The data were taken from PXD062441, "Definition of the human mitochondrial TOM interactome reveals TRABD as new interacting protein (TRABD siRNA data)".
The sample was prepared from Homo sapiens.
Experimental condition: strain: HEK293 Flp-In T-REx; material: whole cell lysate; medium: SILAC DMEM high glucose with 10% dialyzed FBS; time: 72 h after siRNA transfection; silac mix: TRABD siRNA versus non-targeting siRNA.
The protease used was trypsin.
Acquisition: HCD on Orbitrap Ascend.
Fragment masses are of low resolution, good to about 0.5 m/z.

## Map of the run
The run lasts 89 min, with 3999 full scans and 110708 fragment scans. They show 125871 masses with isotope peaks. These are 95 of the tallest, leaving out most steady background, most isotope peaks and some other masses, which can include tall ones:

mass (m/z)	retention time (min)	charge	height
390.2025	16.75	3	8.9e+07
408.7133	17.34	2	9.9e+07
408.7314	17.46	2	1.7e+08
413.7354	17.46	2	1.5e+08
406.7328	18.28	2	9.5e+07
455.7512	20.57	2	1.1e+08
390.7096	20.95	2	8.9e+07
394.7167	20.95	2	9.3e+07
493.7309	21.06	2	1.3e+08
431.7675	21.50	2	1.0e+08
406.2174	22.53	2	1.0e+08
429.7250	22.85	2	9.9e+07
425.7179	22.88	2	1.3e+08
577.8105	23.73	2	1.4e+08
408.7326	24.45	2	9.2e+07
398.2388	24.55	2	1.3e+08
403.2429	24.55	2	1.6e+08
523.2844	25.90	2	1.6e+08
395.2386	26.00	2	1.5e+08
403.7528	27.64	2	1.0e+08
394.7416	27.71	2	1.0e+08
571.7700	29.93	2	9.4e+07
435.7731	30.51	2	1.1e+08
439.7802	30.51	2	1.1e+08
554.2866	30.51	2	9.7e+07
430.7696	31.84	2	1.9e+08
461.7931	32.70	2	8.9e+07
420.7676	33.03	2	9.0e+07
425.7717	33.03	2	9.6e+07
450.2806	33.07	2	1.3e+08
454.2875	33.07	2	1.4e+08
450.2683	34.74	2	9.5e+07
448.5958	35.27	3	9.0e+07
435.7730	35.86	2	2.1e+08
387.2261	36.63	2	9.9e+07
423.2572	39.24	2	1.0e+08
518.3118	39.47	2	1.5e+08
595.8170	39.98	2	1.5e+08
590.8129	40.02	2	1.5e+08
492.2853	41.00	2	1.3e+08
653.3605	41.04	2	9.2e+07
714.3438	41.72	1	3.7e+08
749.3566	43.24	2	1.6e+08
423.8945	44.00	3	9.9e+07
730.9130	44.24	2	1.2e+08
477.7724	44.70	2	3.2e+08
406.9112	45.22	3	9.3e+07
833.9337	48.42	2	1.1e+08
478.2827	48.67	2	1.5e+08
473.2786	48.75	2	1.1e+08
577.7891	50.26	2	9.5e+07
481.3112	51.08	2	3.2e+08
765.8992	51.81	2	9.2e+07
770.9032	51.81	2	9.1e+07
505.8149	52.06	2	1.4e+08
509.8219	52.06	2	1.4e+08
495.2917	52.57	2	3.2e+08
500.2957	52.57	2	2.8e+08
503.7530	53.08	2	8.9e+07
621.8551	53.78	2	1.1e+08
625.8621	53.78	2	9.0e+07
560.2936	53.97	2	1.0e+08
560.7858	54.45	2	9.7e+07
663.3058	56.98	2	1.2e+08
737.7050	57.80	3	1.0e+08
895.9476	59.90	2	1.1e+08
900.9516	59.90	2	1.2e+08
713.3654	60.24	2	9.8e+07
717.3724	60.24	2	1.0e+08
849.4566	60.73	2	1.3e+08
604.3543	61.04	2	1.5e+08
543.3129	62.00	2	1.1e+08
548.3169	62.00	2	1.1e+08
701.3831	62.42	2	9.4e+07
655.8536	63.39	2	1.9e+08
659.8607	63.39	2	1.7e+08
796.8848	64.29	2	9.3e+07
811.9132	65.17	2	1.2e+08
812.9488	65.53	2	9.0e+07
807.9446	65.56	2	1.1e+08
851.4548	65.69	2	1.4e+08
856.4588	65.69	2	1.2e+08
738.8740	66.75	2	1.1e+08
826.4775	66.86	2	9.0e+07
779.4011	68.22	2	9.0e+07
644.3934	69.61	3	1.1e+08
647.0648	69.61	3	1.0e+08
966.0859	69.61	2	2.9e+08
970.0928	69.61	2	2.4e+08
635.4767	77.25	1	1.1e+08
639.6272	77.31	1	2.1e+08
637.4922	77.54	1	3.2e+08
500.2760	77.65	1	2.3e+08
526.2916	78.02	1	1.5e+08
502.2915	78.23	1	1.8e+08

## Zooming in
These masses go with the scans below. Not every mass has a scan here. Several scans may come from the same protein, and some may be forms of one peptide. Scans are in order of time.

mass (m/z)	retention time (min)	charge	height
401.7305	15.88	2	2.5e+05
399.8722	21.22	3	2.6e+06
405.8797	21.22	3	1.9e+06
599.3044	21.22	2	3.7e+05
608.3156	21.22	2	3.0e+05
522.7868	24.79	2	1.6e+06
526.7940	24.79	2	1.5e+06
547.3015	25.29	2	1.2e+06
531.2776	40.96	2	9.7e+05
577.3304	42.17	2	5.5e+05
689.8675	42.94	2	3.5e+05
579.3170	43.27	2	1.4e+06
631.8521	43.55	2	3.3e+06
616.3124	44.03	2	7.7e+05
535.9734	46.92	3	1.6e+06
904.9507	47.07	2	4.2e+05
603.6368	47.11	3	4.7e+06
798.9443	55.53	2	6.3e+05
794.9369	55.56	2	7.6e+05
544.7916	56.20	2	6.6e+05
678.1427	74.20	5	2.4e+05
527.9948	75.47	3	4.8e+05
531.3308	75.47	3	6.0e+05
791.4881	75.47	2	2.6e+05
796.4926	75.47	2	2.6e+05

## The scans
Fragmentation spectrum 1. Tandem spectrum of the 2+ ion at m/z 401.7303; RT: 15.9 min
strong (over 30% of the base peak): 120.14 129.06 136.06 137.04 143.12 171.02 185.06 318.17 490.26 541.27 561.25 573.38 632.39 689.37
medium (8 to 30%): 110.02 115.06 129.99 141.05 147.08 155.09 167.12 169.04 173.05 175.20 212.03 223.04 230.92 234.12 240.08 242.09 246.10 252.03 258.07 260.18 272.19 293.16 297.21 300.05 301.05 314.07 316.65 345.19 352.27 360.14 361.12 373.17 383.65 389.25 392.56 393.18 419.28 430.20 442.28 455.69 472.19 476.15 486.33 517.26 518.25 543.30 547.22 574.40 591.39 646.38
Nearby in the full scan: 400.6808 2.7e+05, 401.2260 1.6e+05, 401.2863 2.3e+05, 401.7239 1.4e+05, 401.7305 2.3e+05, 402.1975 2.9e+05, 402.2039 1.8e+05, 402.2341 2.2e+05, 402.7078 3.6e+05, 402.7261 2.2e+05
Ranking:
1. AVAAATYK[Label:13C(6)15N(2)]: 0.98
From: Spliceosome associated factor 3, U4/U6 recycling protein (SART3, Q15020)
Fragment assignments:
136.06,Imm-Y
143.12,a(2)
155.09,y(1)
171.02,b(2)
242.09,b(3)
316.65,y(6)^2
318.17,y(2)
419.28,y(3)
472.19,y(4)-H2O
490.26,y(4)
543.30,y(5)-H2O
561.25,y(5)
632.39,y(6)

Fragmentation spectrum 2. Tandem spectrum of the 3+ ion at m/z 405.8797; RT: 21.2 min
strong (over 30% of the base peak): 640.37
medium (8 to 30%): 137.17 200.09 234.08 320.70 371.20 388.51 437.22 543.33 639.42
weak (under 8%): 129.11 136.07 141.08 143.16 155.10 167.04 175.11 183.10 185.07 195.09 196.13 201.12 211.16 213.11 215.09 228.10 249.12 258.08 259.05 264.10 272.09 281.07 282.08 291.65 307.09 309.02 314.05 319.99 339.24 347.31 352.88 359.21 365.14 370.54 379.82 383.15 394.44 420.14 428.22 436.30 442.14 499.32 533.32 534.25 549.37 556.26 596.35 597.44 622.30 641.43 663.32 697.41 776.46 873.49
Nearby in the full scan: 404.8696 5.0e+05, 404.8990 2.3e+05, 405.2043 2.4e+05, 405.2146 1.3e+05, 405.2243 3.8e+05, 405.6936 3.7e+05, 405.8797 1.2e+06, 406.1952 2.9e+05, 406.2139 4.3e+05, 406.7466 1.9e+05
Ranking:
1. NIDPK[Label:13C(6)15N(2)]PC[Carbamidomethyl]TPR[Label:13C(6)15N(4)]: 0.99
From: DAZ-associated protein 1 (DAZAP1, Q96EP5)
Fragment assignments:
185.07,y(1)
200.09,a(2)
228.10,b(2)
282.08,y(2)
320.70,y(5)^2
365.14,y(3)-H2O
383.15,y(3)
388.51,y(6)^2
437.22,y(7)^2
543.33,y(4)
640.37,y(5)
641.43,y(5)+i
776.46,y(6)
873.49,y(7)

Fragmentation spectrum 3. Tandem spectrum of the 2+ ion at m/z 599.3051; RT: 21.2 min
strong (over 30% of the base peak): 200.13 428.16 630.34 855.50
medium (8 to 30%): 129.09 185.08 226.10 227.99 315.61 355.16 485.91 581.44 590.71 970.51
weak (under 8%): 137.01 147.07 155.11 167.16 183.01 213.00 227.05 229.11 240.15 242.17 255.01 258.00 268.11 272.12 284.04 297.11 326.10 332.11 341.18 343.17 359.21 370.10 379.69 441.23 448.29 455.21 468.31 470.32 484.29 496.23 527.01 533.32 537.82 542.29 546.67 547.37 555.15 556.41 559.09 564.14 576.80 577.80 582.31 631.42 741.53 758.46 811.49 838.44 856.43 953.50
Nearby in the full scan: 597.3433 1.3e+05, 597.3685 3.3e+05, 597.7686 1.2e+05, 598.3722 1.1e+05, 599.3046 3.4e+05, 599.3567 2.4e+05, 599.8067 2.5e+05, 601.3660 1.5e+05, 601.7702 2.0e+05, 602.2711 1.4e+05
Against scan 2, the neutral mass is about 18.02 Da lighter. Shared peaks include that scan's b(2). Moved by the same mass, divided by the ion's charge: scan 2's y(6) to 758.46, y(6)^2 to 379.69, y(7) to 855.50, y(7)^2 to 428.16.
Ranking:
1. NIDPKPC[Carbamidomethyl]TPR: 0.99
From: DAZ-associated protein 1 (DAZAP1, Q96EP5)
Fragment assignments:
200.13,a(2)
227.99,b(2)
272.12,y(2)
315.61,y(5)^2
326.10,b(3)-NH3
343.17,b(3)
355.16,y(3)-H2O
379.69,y(6)^2
428.16,y(7)^2
485.91,y(8)^2
533.32,y(4)
542.29,y(9)^2
630.34,y(5)
631.42,y(5)+i
758.46,y(6)
838.44,y(7)-NH3
855.50,y(7)
856.43,y(7)+i
953.50,y(8)-NH3
970.51,y(8)

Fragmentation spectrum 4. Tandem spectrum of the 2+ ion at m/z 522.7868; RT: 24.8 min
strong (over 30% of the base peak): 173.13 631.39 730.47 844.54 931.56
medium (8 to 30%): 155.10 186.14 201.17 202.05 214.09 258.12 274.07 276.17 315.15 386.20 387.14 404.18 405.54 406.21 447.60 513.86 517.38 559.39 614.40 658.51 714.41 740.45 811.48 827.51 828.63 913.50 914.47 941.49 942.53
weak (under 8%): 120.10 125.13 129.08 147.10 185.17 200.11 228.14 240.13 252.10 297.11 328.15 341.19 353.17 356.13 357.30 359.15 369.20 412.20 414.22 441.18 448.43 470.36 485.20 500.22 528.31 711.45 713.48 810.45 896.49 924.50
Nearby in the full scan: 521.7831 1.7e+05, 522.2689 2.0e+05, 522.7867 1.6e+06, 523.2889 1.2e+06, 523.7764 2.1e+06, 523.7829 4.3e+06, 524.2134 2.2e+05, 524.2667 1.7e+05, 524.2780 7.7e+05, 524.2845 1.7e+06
Ranking:
1. LSNVNLQEK: 0.99
From: Nucleolar complex protein 2 homolog (NOC2L, Q9Y3T9)
Fragment assignments:
129.08,y(1)-H2O
147.10,y(1)
173.13,a(2)
201.17,b(2)
258.12,y(2)-H2O
276.17,y(2)
297.11,b(3)-H2O
315.15,b(3)
386.20,y(3)-H2O
404.18,y(3)
414.22,b(4)
513.86,precursor-H2O^2
517.38,y(4)
528.31,b(5)
614.40,y(5)-NH3
631.39,y(5)
713.48,y(6)-NH3
730.47,y(6)
827.51,y(7)-NH3
844.54,y(7)
913.50,y(8)-H2O
914.47,y(8)-NH3
931.56,y(8)

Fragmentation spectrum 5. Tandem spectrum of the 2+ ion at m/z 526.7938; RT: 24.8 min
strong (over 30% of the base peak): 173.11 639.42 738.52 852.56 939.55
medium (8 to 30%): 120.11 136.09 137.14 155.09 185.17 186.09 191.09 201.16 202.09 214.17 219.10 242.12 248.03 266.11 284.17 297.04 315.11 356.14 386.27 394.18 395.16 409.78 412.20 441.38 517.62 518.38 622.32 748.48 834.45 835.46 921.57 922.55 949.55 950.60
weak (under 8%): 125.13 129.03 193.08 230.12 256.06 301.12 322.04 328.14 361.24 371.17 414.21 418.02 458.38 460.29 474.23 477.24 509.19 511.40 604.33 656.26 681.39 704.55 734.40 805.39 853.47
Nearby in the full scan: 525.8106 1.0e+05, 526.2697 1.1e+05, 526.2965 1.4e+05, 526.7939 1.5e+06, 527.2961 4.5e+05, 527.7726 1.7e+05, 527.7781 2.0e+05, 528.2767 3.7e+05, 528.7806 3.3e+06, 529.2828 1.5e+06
Compared with scan 4, the neutral mass is about 8.01 Da heavier. The peaks in common include scan 4's b(2), b(3) and b(4). Shifted by that mass: scan 4's y(1) to 155.09, y(2) to 284.17, y(3) to 412.20, y(5) to 639.42, y(6) to 738.52.
Ranking:
1. LSNVNLQEK[Label:13C(6)15N(2)]: 0.99
From: Nucleolar complex protein 2 homolog (NOC2L, Q9Y3T9)
Fragment assignments:
137.14,y(1)-H2O
155.09,y(1)
173.11,a(2)
201.16,b(2)
266.11,y(2)-H2O
284.17,y(2)
297.04,b(3)-H2O
315.11,b(3)
394.18,y(3)-H2O
395.16,y(3)-NH3
412.20,y(3)
414.21,b(4)
511.40,b(5)-NH3
622.32,y(5)-NH3
639.42,y(5)
738.52,y(6)
834.45,y(7)-H2O
835.46,y(7)-NH3
852.56,y(7)
853.47,y(7)+i
921.57,y(8)-H2O
922.55,y(8)-NH3
939.55,y(8)

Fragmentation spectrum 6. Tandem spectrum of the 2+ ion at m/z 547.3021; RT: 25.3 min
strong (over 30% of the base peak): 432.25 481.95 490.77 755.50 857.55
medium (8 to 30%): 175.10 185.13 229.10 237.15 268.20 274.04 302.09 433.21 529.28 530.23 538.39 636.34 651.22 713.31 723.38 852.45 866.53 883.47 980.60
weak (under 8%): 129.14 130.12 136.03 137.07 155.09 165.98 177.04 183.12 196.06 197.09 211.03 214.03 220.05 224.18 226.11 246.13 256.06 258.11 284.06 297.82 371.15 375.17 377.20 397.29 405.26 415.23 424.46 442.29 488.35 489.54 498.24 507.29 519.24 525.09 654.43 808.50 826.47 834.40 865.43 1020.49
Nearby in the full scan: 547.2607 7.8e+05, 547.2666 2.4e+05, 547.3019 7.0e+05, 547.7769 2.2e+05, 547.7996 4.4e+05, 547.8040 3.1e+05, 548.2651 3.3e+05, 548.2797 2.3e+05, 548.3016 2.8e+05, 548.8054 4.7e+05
Ranking:
1. LPQTEQELK[Label:13C(6)15N(2)]: 0.99
From: Structural maintenance of chromosomes protein 4 (SMC4, Q9NTJ3)
Fragment assignments:
137.07,y(1)-H2O
155.09,y(1)
183.12,a(2)
268.20,y(2)
397.29,y(3)
442.29,y(7)^2
481.95,y(8)-H2O^2
490.77,y(8)^2
507.29,y(4)-H2O
538.39,precursor-H2O^2
636.34,y(5)-H2O
654.43,y(5)
755.50,y(6)
808.50,b(7)-H2O
826.47,b(7)
865.43,y(7)-H2O
866.53,y(7)-NH3
883.47,y(7)
980.60,y(8)

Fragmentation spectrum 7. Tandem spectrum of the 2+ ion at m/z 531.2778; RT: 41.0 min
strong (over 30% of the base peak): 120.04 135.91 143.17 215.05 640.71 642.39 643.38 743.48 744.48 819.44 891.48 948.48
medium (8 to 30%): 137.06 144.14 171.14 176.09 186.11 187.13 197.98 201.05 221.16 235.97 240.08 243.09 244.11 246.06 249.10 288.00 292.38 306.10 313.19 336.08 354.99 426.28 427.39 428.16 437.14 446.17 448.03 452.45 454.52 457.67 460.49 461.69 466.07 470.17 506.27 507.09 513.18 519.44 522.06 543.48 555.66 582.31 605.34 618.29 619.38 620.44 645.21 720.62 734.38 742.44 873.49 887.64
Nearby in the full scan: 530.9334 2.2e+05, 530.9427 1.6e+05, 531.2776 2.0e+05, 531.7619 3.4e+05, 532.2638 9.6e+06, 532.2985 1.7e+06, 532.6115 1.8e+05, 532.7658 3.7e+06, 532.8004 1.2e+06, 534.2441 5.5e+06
Ranking:
1. LEVDYSIGR[Label:13C(6)15N(4)]: 0.99
From: COP9 signalosome complex subunit 7a (COPS7A, Q9UBW8)
Fragment assignments:
135.91,Imm-Y
215.05,a(2)
243.09,b(2)
605.34,y(5)
819.44,y(7)
948.48,y(8)

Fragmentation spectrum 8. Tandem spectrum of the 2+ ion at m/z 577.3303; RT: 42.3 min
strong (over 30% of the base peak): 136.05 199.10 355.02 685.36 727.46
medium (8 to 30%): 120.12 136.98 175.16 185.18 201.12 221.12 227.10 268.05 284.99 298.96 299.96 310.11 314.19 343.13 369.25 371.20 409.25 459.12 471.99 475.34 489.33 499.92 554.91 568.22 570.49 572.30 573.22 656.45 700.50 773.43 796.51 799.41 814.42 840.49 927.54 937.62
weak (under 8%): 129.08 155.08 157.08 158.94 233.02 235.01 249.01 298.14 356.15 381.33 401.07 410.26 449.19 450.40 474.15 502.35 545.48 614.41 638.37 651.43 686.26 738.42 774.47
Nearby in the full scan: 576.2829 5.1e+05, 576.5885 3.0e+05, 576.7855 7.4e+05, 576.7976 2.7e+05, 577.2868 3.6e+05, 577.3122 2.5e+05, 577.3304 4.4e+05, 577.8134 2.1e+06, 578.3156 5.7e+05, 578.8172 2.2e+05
Ranking:
1. EALIAASETLK[Label:13C(6)15N(2)]: 0.99
From: Structural maintenance of chromosomes protein 4 (SMC4, Q9NTJ3)
Fragment assignments:
155.08,y(1)
201.12,b(2)
314.19,b(3)
369.25,y(3)
409.25,b(4)-H2O
656.45,y(6) or b(7)
727.46,y(7)
840.49,y(8)

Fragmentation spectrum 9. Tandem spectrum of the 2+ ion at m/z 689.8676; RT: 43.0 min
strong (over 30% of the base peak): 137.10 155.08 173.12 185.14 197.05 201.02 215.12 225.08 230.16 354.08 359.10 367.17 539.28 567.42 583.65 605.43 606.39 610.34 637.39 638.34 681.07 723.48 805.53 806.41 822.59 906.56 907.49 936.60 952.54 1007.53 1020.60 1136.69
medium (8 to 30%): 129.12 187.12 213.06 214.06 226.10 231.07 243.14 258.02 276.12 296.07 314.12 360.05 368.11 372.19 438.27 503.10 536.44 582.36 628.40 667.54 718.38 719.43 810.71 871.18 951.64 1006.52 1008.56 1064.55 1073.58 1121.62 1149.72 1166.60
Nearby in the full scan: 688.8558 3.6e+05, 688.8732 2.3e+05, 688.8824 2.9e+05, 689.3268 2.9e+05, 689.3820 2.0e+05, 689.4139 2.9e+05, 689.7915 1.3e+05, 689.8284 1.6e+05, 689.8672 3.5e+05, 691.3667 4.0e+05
Ranking:
1. ELEANVLATAPDK[Label:13C(6)15N(2)]: 0.99
From: Structural maintenance of chromosomes protein 4 (SMC4, Q9NTJ3)
Fragment assignments:
137.10,y(1)-H2O
155.08,y(1)
215.12,a(2)
225.08,b(2)-H2O
243.14,b(2)
367.17,y(3)
368.11,y(3)+i
372.19,b(3)
438.27,y(4)
539.28,y(5)
610.34,y(6)
681.07,precursor-H2O^2
723.48,y(7)
822.59,y(8)
936.60,y(9)
1007.53,y(10)
1008.56,y(10)+i
1136.69,y(11)

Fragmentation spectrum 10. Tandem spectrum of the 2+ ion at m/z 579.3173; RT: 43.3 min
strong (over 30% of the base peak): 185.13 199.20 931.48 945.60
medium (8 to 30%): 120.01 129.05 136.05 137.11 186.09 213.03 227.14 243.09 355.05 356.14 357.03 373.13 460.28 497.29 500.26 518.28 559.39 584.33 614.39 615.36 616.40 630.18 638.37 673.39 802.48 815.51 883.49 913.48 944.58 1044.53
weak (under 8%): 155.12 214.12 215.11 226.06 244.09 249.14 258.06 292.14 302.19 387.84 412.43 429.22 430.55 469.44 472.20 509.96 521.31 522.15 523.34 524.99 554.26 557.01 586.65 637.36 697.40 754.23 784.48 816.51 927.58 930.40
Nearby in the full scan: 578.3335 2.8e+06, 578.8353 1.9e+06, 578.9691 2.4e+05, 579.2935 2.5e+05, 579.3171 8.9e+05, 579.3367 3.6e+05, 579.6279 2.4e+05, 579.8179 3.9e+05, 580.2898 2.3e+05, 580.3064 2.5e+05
Ranking:
1. LLEENVSAFK[Label:13C(6)15N(2)]: 0.99
From: Structural maintenance of chromosomes protein 4 (SMC4, Q9NTJ3)
Fragment assignments:
120.01,Imm-F
155.12,y(1)
199.20,a(2)
227.14,b(2)
302.19,y(2)
373.13,y(3)
460.28,y(4)
559.39,y(5)
673.39,y(6)
784.48,y(7)-H2O
802.48,y(7)
913.48,y(8)-H2O
931.48,y(8)
1044.53,y(9)

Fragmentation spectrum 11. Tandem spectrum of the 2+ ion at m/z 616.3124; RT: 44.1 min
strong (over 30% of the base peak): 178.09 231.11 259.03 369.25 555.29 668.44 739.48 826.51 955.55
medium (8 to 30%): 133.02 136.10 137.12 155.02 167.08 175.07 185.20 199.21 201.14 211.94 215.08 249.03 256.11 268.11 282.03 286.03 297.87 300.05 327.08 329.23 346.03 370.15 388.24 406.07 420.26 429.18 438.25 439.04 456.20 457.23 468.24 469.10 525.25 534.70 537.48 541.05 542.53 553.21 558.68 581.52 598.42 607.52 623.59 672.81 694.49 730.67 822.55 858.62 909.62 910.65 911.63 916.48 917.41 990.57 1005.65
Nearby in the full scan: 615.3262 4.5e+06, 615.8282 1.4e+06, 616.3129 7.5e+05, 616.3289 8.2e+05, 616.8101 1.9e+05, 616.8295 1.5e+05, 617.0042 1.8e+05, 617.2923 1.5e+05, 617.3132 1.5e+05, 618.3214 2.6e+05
Ranking:
1. EFESAIVEAAR[Label:13C(6)15N(4)]: 0.99
From: Spliceosome associated factor 3, U4/U6 recycling protein (SART3, Q15020)
Fragment assignments:
185.20,y(1)
256.11,y(2)
388.24,b(3)-H2O
406.07,b(3)
438.25,y(4)-H2O
456.20,y(4)
555.29,y(5)
607.52,precursor-H2O^2
668.44,y(6)
739.48,y(7)
826.51,y(8)
955.55,y(9)

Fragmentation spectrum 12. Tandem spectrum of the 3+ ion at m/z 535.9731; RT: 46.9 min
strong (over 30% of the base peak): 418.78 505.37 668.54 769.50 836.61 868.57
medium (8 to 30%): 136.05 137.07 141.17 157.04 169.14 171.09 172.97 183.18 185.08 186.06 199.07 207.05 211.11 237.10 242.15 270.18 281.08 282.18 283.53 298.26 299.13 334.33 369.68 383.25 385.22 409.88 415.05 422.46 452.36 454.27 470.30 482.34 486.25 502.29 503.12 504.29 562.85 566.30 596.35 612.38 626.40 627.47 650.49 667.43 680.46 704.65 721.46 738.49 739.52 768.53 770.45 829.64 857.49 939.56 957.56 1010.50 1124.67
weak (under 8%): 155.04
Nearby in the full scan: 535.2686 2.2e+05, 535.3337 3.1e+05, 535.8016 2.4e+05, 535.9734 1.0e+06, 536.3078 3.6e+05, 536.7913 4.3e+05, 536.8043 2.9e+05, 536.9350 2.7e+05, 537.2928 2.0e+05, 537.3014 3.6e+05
Ranking:
1. TPALVNAAVTYSK[Label:13C(6)15N(2)]PR[Label:13C(6)15N(4)]: 0.99
From: ATP synthase F(0) complex subunit g, mitochondrial (ATP5MG, O75964)
Fragment assignments:
136.05,Imm-Y
171.09,a(2)
185.08,y(1)
199.07,b(2)
242.15,a(3)
270.18,b(3)
282.18,y(2)
334.33,b(7)^2
383.25,b(4)
385.22,y(6)^2
418.78,b(9)^2
482.34,b(5)
505.37,y(4)
562.85,y(10)^2
596.35,b(6)
612.38,y(11)^2
667.43,b(7)
668.54,y(5)
704.65,y(13)^2
738.49,b(8)
769.50,y(6)
770.45,y(6)+i
868.57,y(7)
939.56,y(8)
1124.67,y(10)

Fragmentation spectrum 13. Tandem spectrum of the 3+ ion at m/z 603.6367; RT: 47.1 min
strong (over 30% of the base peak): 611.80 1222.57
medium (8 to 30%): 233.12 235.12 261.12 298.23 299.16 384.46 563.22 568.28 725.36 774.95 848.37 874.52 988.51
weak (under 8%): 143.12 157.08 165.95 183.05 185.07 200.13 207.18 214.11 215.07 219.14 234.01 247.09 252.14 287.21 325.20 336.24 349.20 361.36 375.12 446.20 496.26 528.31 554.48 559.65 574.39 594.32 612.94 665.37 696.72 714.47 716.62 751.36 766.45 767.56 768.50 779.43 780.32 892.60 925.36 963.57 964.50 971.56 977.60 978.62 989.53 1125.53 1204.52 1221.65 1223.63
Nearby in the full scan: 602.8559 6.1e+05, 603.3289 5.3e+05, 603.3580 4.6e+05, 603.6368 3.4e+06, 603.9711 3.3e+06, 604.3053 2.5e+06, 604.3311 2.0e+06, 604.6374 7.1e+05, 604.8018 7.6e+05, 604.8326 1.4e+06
Ranking:
1. IFVGGIPHNC[Carbamidomethyl]GETELR[Label:13C(6)15N(4)]: 0.99
From: DAZ-associated protein 1 (DAZAP1, Q96EP5)
Fragment assignments:
185.07,y(1)
214.11,y(3)^2
233.12,a(2)
261.12,b(2)
298.23,y(2)
528.31,y(4)
563.22,y(9)^2
611.80,y(10)^2
714.47,y(6)
725.36,y(13)^2
774.95,y(14)^2
848.37,y(15)^2
874.52,y(7)
988.51,y(8)
989.53,y(8)+i
1125.53,y(9)
1204.52,y(10)-H2O
1222.57,y(10)
1223.63,y(10)+i

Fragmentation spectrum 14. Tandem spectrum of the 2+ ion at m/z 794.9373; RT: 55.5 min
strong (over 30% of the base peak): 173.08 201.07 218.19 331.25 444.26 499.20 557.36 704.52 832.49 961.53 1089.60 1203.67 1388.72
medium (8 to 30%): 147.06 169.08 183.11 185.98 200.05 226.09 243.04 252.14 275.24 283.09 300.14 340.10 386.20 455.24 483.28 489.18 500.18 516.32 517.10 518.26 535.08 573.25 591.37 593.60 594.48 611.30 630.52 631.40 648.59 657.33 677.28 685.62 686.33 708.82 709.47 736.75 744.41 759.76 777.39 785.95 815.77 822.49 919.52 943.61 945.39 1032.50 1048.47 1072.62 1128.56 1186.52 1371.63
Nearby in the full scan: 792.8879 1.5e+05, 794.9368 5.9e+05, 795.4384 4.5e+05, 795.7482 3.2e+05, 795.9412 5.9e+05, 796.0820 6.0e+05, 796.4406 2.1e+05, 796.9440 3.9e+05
Ranking:
1. VTGQNQEQFLLLAK: 0.99
From: COP9 signalosome complex subunit 7a (COPS7A, Q9UBW8)
Fragment assignments:
147.06,y(1)
173.08,a(2)
183.11,b(2)-H2O
200.05,y(2)-H2O
201.07,b(2)
218.19,y(2)
331.25,y(3)
386.20,b(4)
444.26,y(4)
483.28,b(5)-NH3
500.18,b(5)
557.36,y(5)
611.30,b(6)-NH3
704.52,y(6)
785.95,precursor-H2O^2
832.49,y(7)
961.53,y(8)
1032.50,b(9)
1072.62,y(9)-NH3
1089.60,y(9)
1128.56,b(10)-NH3
1203.67,y(10)
1371.63,b(12)
1388.72,y(12)

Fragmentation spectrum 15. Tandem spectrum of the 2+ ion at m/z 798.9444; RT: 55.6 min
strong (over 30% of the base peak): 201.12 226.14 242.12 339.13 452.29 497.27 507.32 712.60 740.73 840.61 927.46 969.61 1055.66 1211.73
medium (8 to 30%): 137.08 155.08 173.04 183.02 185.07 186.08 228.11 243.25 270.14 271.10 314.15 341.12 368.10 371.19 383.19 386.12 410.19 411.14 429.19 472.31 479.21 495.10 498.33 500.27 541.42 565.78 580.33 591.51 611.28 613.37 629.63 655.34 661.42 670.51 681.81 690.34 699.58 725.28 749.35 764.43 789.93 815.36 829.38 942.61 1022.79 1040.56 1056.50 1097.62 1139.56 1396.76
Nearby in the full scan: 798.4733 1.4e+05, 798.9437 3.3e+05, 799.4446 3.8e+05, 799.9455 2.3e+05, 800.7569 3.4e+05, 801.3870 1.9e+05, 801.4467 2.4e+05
Relative to scan 14, the neutral mass is about 8.01 Da heavier. Shared peaks include scan 14's b(2), b(4) and b(5). Shifted by that mass: scan 14's y(1) to 155.08, y(2) to 226.14, y(3) to 339.13, y(4) to 452.29, y(6) to 712.60.
Ranking:
1. VTGQNQEQFLLLAK[Label:13C(6)15N(2)]: 0.99
From: COP9 signalosome complex subunit 7a (COPS7A, Q9UBW8)
Fragment assignments:
137.08,y(1)-H2O
155.08,y(1)
173.04,a(2)
183.02,b(2)-H2O
201.12,b(2)
226.14,y(2)
339.13,y(3)
368.10,b(4)-H2O
386.12,b(4)
452.29,y(4)
472.31,a(5)
500.27,b(5)
611.28,b(6)-NH3
670.51,y(11)^2
712.60,y(6)
749.35,y(13)^2
789.93,precursor-H2O^2
840.61,y(7)
969.61,y(8)
1097.62,y(9)
1211.73,y(10)
1396.76,y(12)

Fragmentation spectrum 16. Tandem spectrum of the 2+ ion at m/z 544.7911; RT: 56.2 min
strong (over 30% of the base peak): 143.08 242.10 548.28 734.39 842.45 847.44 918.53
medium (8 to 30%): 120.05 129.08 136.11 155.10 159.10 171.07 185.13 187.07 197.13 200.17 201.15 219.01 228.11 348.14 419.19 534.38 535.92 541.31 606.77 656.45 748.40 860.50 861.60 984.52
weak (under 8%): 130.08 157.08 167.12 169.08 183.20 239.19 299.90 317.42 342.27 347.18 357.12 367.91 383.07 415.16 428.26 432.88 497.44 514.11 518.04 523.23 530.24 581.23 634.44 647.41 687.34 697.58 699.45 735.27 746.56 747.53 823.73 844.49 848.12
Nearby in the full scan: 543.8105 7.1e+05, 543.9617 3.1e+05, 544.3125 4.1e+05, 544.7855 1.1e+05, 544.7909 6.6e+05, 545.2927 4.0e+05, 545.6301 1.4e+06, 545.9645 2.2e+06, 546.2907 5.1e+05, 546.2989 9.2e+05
Ranking:
1. GLALWEAYR[Label:13C(6)15N(4)]: 0.99
From: Spliceosome associated factor 3, U4/U6 recycling protein (SART3, Q15020)
Fragment assignments:
136.11,Imm-Y
143.08,a(2)
159.10,Imm-W
167.12,y(1)-H2O
171.07,b(2)
185.13,y(1)
242.10,b(3)
348.14,y(2)
419.19,y(3)
523.23,b(5)-H2O
530.24,y(4)-H2O
535.92,precursor-H2O^2
541.31,b(5)
548.28,y(4)
734.39,y(5)
735.27,y(5)+i
847.44,y(6)
918.53,y(7)

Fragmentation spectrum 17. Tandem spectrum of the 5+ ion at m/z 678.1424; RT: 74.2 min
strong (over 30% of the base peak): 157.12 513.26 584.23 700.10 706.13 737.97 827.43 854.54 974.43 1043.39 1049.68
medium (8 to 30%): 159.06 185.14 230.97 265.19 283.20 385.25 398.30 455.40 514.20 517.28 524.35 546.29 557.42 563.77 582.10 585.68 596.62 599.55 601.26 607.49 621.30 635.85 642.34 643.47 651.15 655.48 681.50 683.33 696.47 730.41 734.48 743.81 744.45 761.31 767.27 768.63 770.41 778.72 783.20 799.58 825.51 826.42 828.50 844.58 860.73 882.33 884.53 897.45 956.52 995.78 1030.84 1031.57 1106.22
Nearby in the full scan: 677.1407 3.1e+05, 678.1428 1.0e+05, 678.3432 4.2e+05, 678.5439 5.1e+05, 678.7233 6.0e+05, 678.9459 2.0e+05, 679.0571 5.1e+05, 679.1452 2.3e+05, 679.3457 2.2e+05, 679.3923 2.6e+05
Ranking:
1. AIFTGHSAVVEDVAWHLLHESLFGSVADDQK[Label:13C(6)15N(2)]: 0.99
From: Histone-binding protein RBBP7 (RBBP7, Q16576)
Fragment assignments:
157.12,a(2)
159.06,Imm-W
185.14,b(2)
265.19,y(2)-H2O
283.20,y(2)
398.30,y(3)
513.26,y(4)
584.23,y(5)
683.33,y(6)
770.41,y(7)
827.43,y(8)
828.50,y(8)+i
854.54,b(23)^3
884.53,b(9)
974.43,y(9)
995.78,y(17)^2
1106.22,y(30)^3

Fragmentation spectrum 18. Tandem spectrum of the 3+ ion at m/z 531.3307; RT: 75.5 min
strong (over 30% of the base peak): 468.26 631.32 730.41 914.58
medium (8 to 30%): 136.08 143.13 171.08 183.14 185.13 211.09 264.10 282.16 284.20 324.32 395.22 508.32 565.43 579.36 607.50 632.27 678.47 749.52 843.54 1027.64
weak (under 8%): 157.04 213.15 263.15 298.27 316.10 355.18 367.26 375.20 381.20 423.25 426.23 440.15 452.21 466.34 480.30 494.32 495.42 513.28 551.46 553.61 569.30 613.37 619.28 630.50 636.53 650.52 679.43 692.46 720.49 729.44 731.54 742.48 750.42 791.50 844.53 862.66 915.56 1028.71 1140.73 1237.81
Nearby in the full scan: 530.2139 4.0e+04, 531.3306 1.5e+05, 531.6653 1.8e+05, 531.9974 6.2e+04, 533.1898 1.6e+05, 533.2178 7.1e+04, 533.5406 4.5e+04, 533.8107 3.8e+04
Ranking:
1. AVLAPLIALVYSVPR[Label:13C(6)15N(4)]: 0.99
From: Thioredoxin-related transmembrane protein 2 (TMX2, Q9Y320)
Fragment assignments:
136.08,Imm-Y
143.13,a(2)
171.08,b(2)
185.13,y(1)
264.10,y(2)-H2O
282.16,y(2)
284.20,b(3)
355.18,b(4)
375.20,b(8)^2
381.20,y(3)
452.21,b(5)
468.26,y(4)
565.43,b(6)
613.37,y(5)-H2O
619.28,y(11)^2
631.32,y(5)
632.27,y(5)+i
678.47,b(7)
679.43,b(7)+i
730.41,y(6)
749.52,b(8)
750.42,b(8)+i
843.54,y(7)
862.66,b(9)
914.58,y(8)
915.56,y(8)+i
1027.64,y(9)
1028.71,y(9)+i
1140.73,y(10)
1237.81,y(11)

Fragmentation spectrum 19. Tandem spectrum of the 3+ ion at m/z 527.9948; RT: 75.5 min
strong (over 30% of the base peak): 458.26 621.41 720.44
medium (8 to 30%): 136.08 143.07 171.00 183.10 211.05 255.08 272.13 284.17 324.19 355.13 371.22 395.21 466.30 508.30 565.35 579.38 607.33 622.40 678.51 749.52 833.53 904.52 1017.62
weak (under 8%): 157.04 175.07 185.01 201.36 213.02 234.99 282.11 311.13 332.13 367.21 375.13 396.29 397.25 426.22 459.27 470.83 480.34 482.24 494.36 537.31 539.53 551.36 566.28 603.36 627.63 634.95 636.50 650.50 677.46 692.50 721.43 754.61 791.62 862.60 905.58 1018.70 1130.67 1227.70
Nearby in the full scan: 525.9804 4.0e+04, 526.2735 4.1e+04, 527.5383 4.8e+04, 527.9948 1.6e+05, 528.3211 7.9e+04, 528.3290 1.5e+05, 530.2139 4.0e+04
Against scan 18, this peptide measures about 10.01 Da lighter. Recurring here: scan 18's b(2), b(3), b(4), b(6), b(7), b(8) and b(9). Shifted by that mass: that scan's y(1) to 175.07, y(2) to 272.13, y(3) to 371.22, y(4) to 458.26, y(5) to 621.41.
Ranking:
1. AVLAPLIALVYSVPR: 0.99
From: Thioredoxin-related transmembrane protein 2 (TMX2, Q9Y320)
Fragment assignments:
136.08,Imm-Y
143.07,a(2)
157.04,y(1)-H2O
171.00,b(2)
175.07,y(1)
255.08,y(2)-NH3
272.13,y(2)
284.17,b(3)
311.13,y(5)^2
355.13,b(4)
371.22,y(3)
458.26,y(4)
459.27,y(4)+i
565.35,b(6)
566.28,b(6)+i
603.36,y(5)-H2O
621.41,y(5)
622.40,y(5)+i
678.51,b(7)
720.44,y(6)
721.43,y(6)+i
749.52,b(8)
833.53,y(7)
862.60,b(9)
904.52,y(8)
905.58,y(8)+i
1017.62,y(9)
1018.70,y(9)+i
1130.67,y(10)
1227.70,y(11)

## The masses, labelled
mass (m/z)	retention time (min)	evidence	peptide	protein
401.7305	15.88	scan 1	AVAAATYK[Label:13C(6)15N(2)]	SART3
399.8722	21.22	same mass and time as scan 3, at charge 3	NIDPKPC[Carbamidomethyl]TPR	DAZAP1
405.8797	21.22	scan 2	NIDPK[Label:13C(6)15N(2)]PC[Carbamidomethyl]TPR[Label:13C(6)15N(4)]	DAZAP1
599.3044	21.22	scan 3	NIDPKPC[Carbamidomethyl]TPR	DAZAP1
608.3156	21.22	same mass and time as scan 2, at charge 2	NIDPK[Label:13C(6)15N(2)]PC[Carbamidomethyl]TPR[Label:13C(6)15N(4)]	DAZAP1
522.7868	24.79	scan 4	LSNVNLQEK	NOC2L
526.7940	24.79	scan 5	LSNVNLQEK[Label:13C(6)15N(2)]	NOC2L
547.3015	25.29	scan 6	LPQTEQELK[Label:13C(6)15N(2)]	SMC4
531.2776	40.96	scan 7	LEVDYSIGR[Label:13C(6)15N(4)]	COPS7A
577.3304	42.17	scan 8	EALIAASETLK[Label:13C(6)15N(2)]	SMC4
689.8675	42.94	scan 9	ELEANVLATAPDK[Label:13C(6)15N(2)]	SMC4
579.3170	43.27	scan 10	LLEENVSAFK[Label:13C(6)15N(2)]	SMC4
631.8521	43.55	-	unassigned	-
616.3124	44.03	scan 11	EFESAIVEAAR[Label:13C(6)15N(4)]	SART3
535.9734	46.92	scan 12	TPALVNAAVTYSK[Label:13C(6)15N(2)]PR[Label:13C(6)15N(4)]	ATP5MG
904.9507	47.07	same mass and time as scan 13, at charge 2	IFVGGIPHNC[Carbamidomethyl]GETELR[Label:13C(6)15N(4)]	DAZAP1
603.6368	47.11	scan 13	IFVGGIPHNC[Carbamidomethyl]GETELR[Label:13C(6)15N(4)]	DAZAP1
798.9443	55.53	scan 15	VTGQNQEQFLLLAK[Label:13C(6)15N(2)]	COPS7A
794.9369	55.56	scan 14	VTGQNQEQFLLLAK	COPS7A
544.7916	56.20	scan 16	GLALWEAYR[Label:13C(6)15N(4)]	SART3
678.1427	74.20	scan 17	AIFTGHSAVVEDVAWHLLHESLFGSVADDQK[Label:13C(6)15N(2)]	RBBP7
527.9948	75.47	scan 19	AVLAPLIALVYSVPR	TMX2
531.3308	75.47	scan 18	AVLAPLIALVYSVPR[Label:13C(6)15N(4)]	TMX2
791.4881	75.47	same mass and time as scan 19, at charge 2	AVLAPLIALVYSVPR	TMX2
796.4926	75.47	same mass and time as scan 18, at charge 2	AVLAPLIALVYSVPR[Label:13C(6)15N(4)]	TMX2

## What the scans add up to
- Scans 1, 11 and 16: 3 peptides of Spliceosome associated factor 3, U4/U6 recycling protein (SART3, Q15020). These scans cover residues 42-49 and 224-243 of its 963 residues.
- Scans 2, 3 and 13: 2 peptides of DAZ-associated protein 1 (DAZAP1, Q96EP5). These scans cover residues 79-88 and 115-130 of its 407 residues.
- Scans 6, 8, 9 and 10: 4 peptides of Structural maintenance of chromosomes protein 4 (SMC4, Q9NTJ3). These scans cover residues 525-535, 548-556, 841-853 and 858-867 of its 1288 residues.
- Scans 7, 14 and 15: 2 peptides of COP9 signalosome complex subunit 7a (COPS7A, Q9UBW8). These scans cover residues 7-20 and 152-160 of its 275 residues.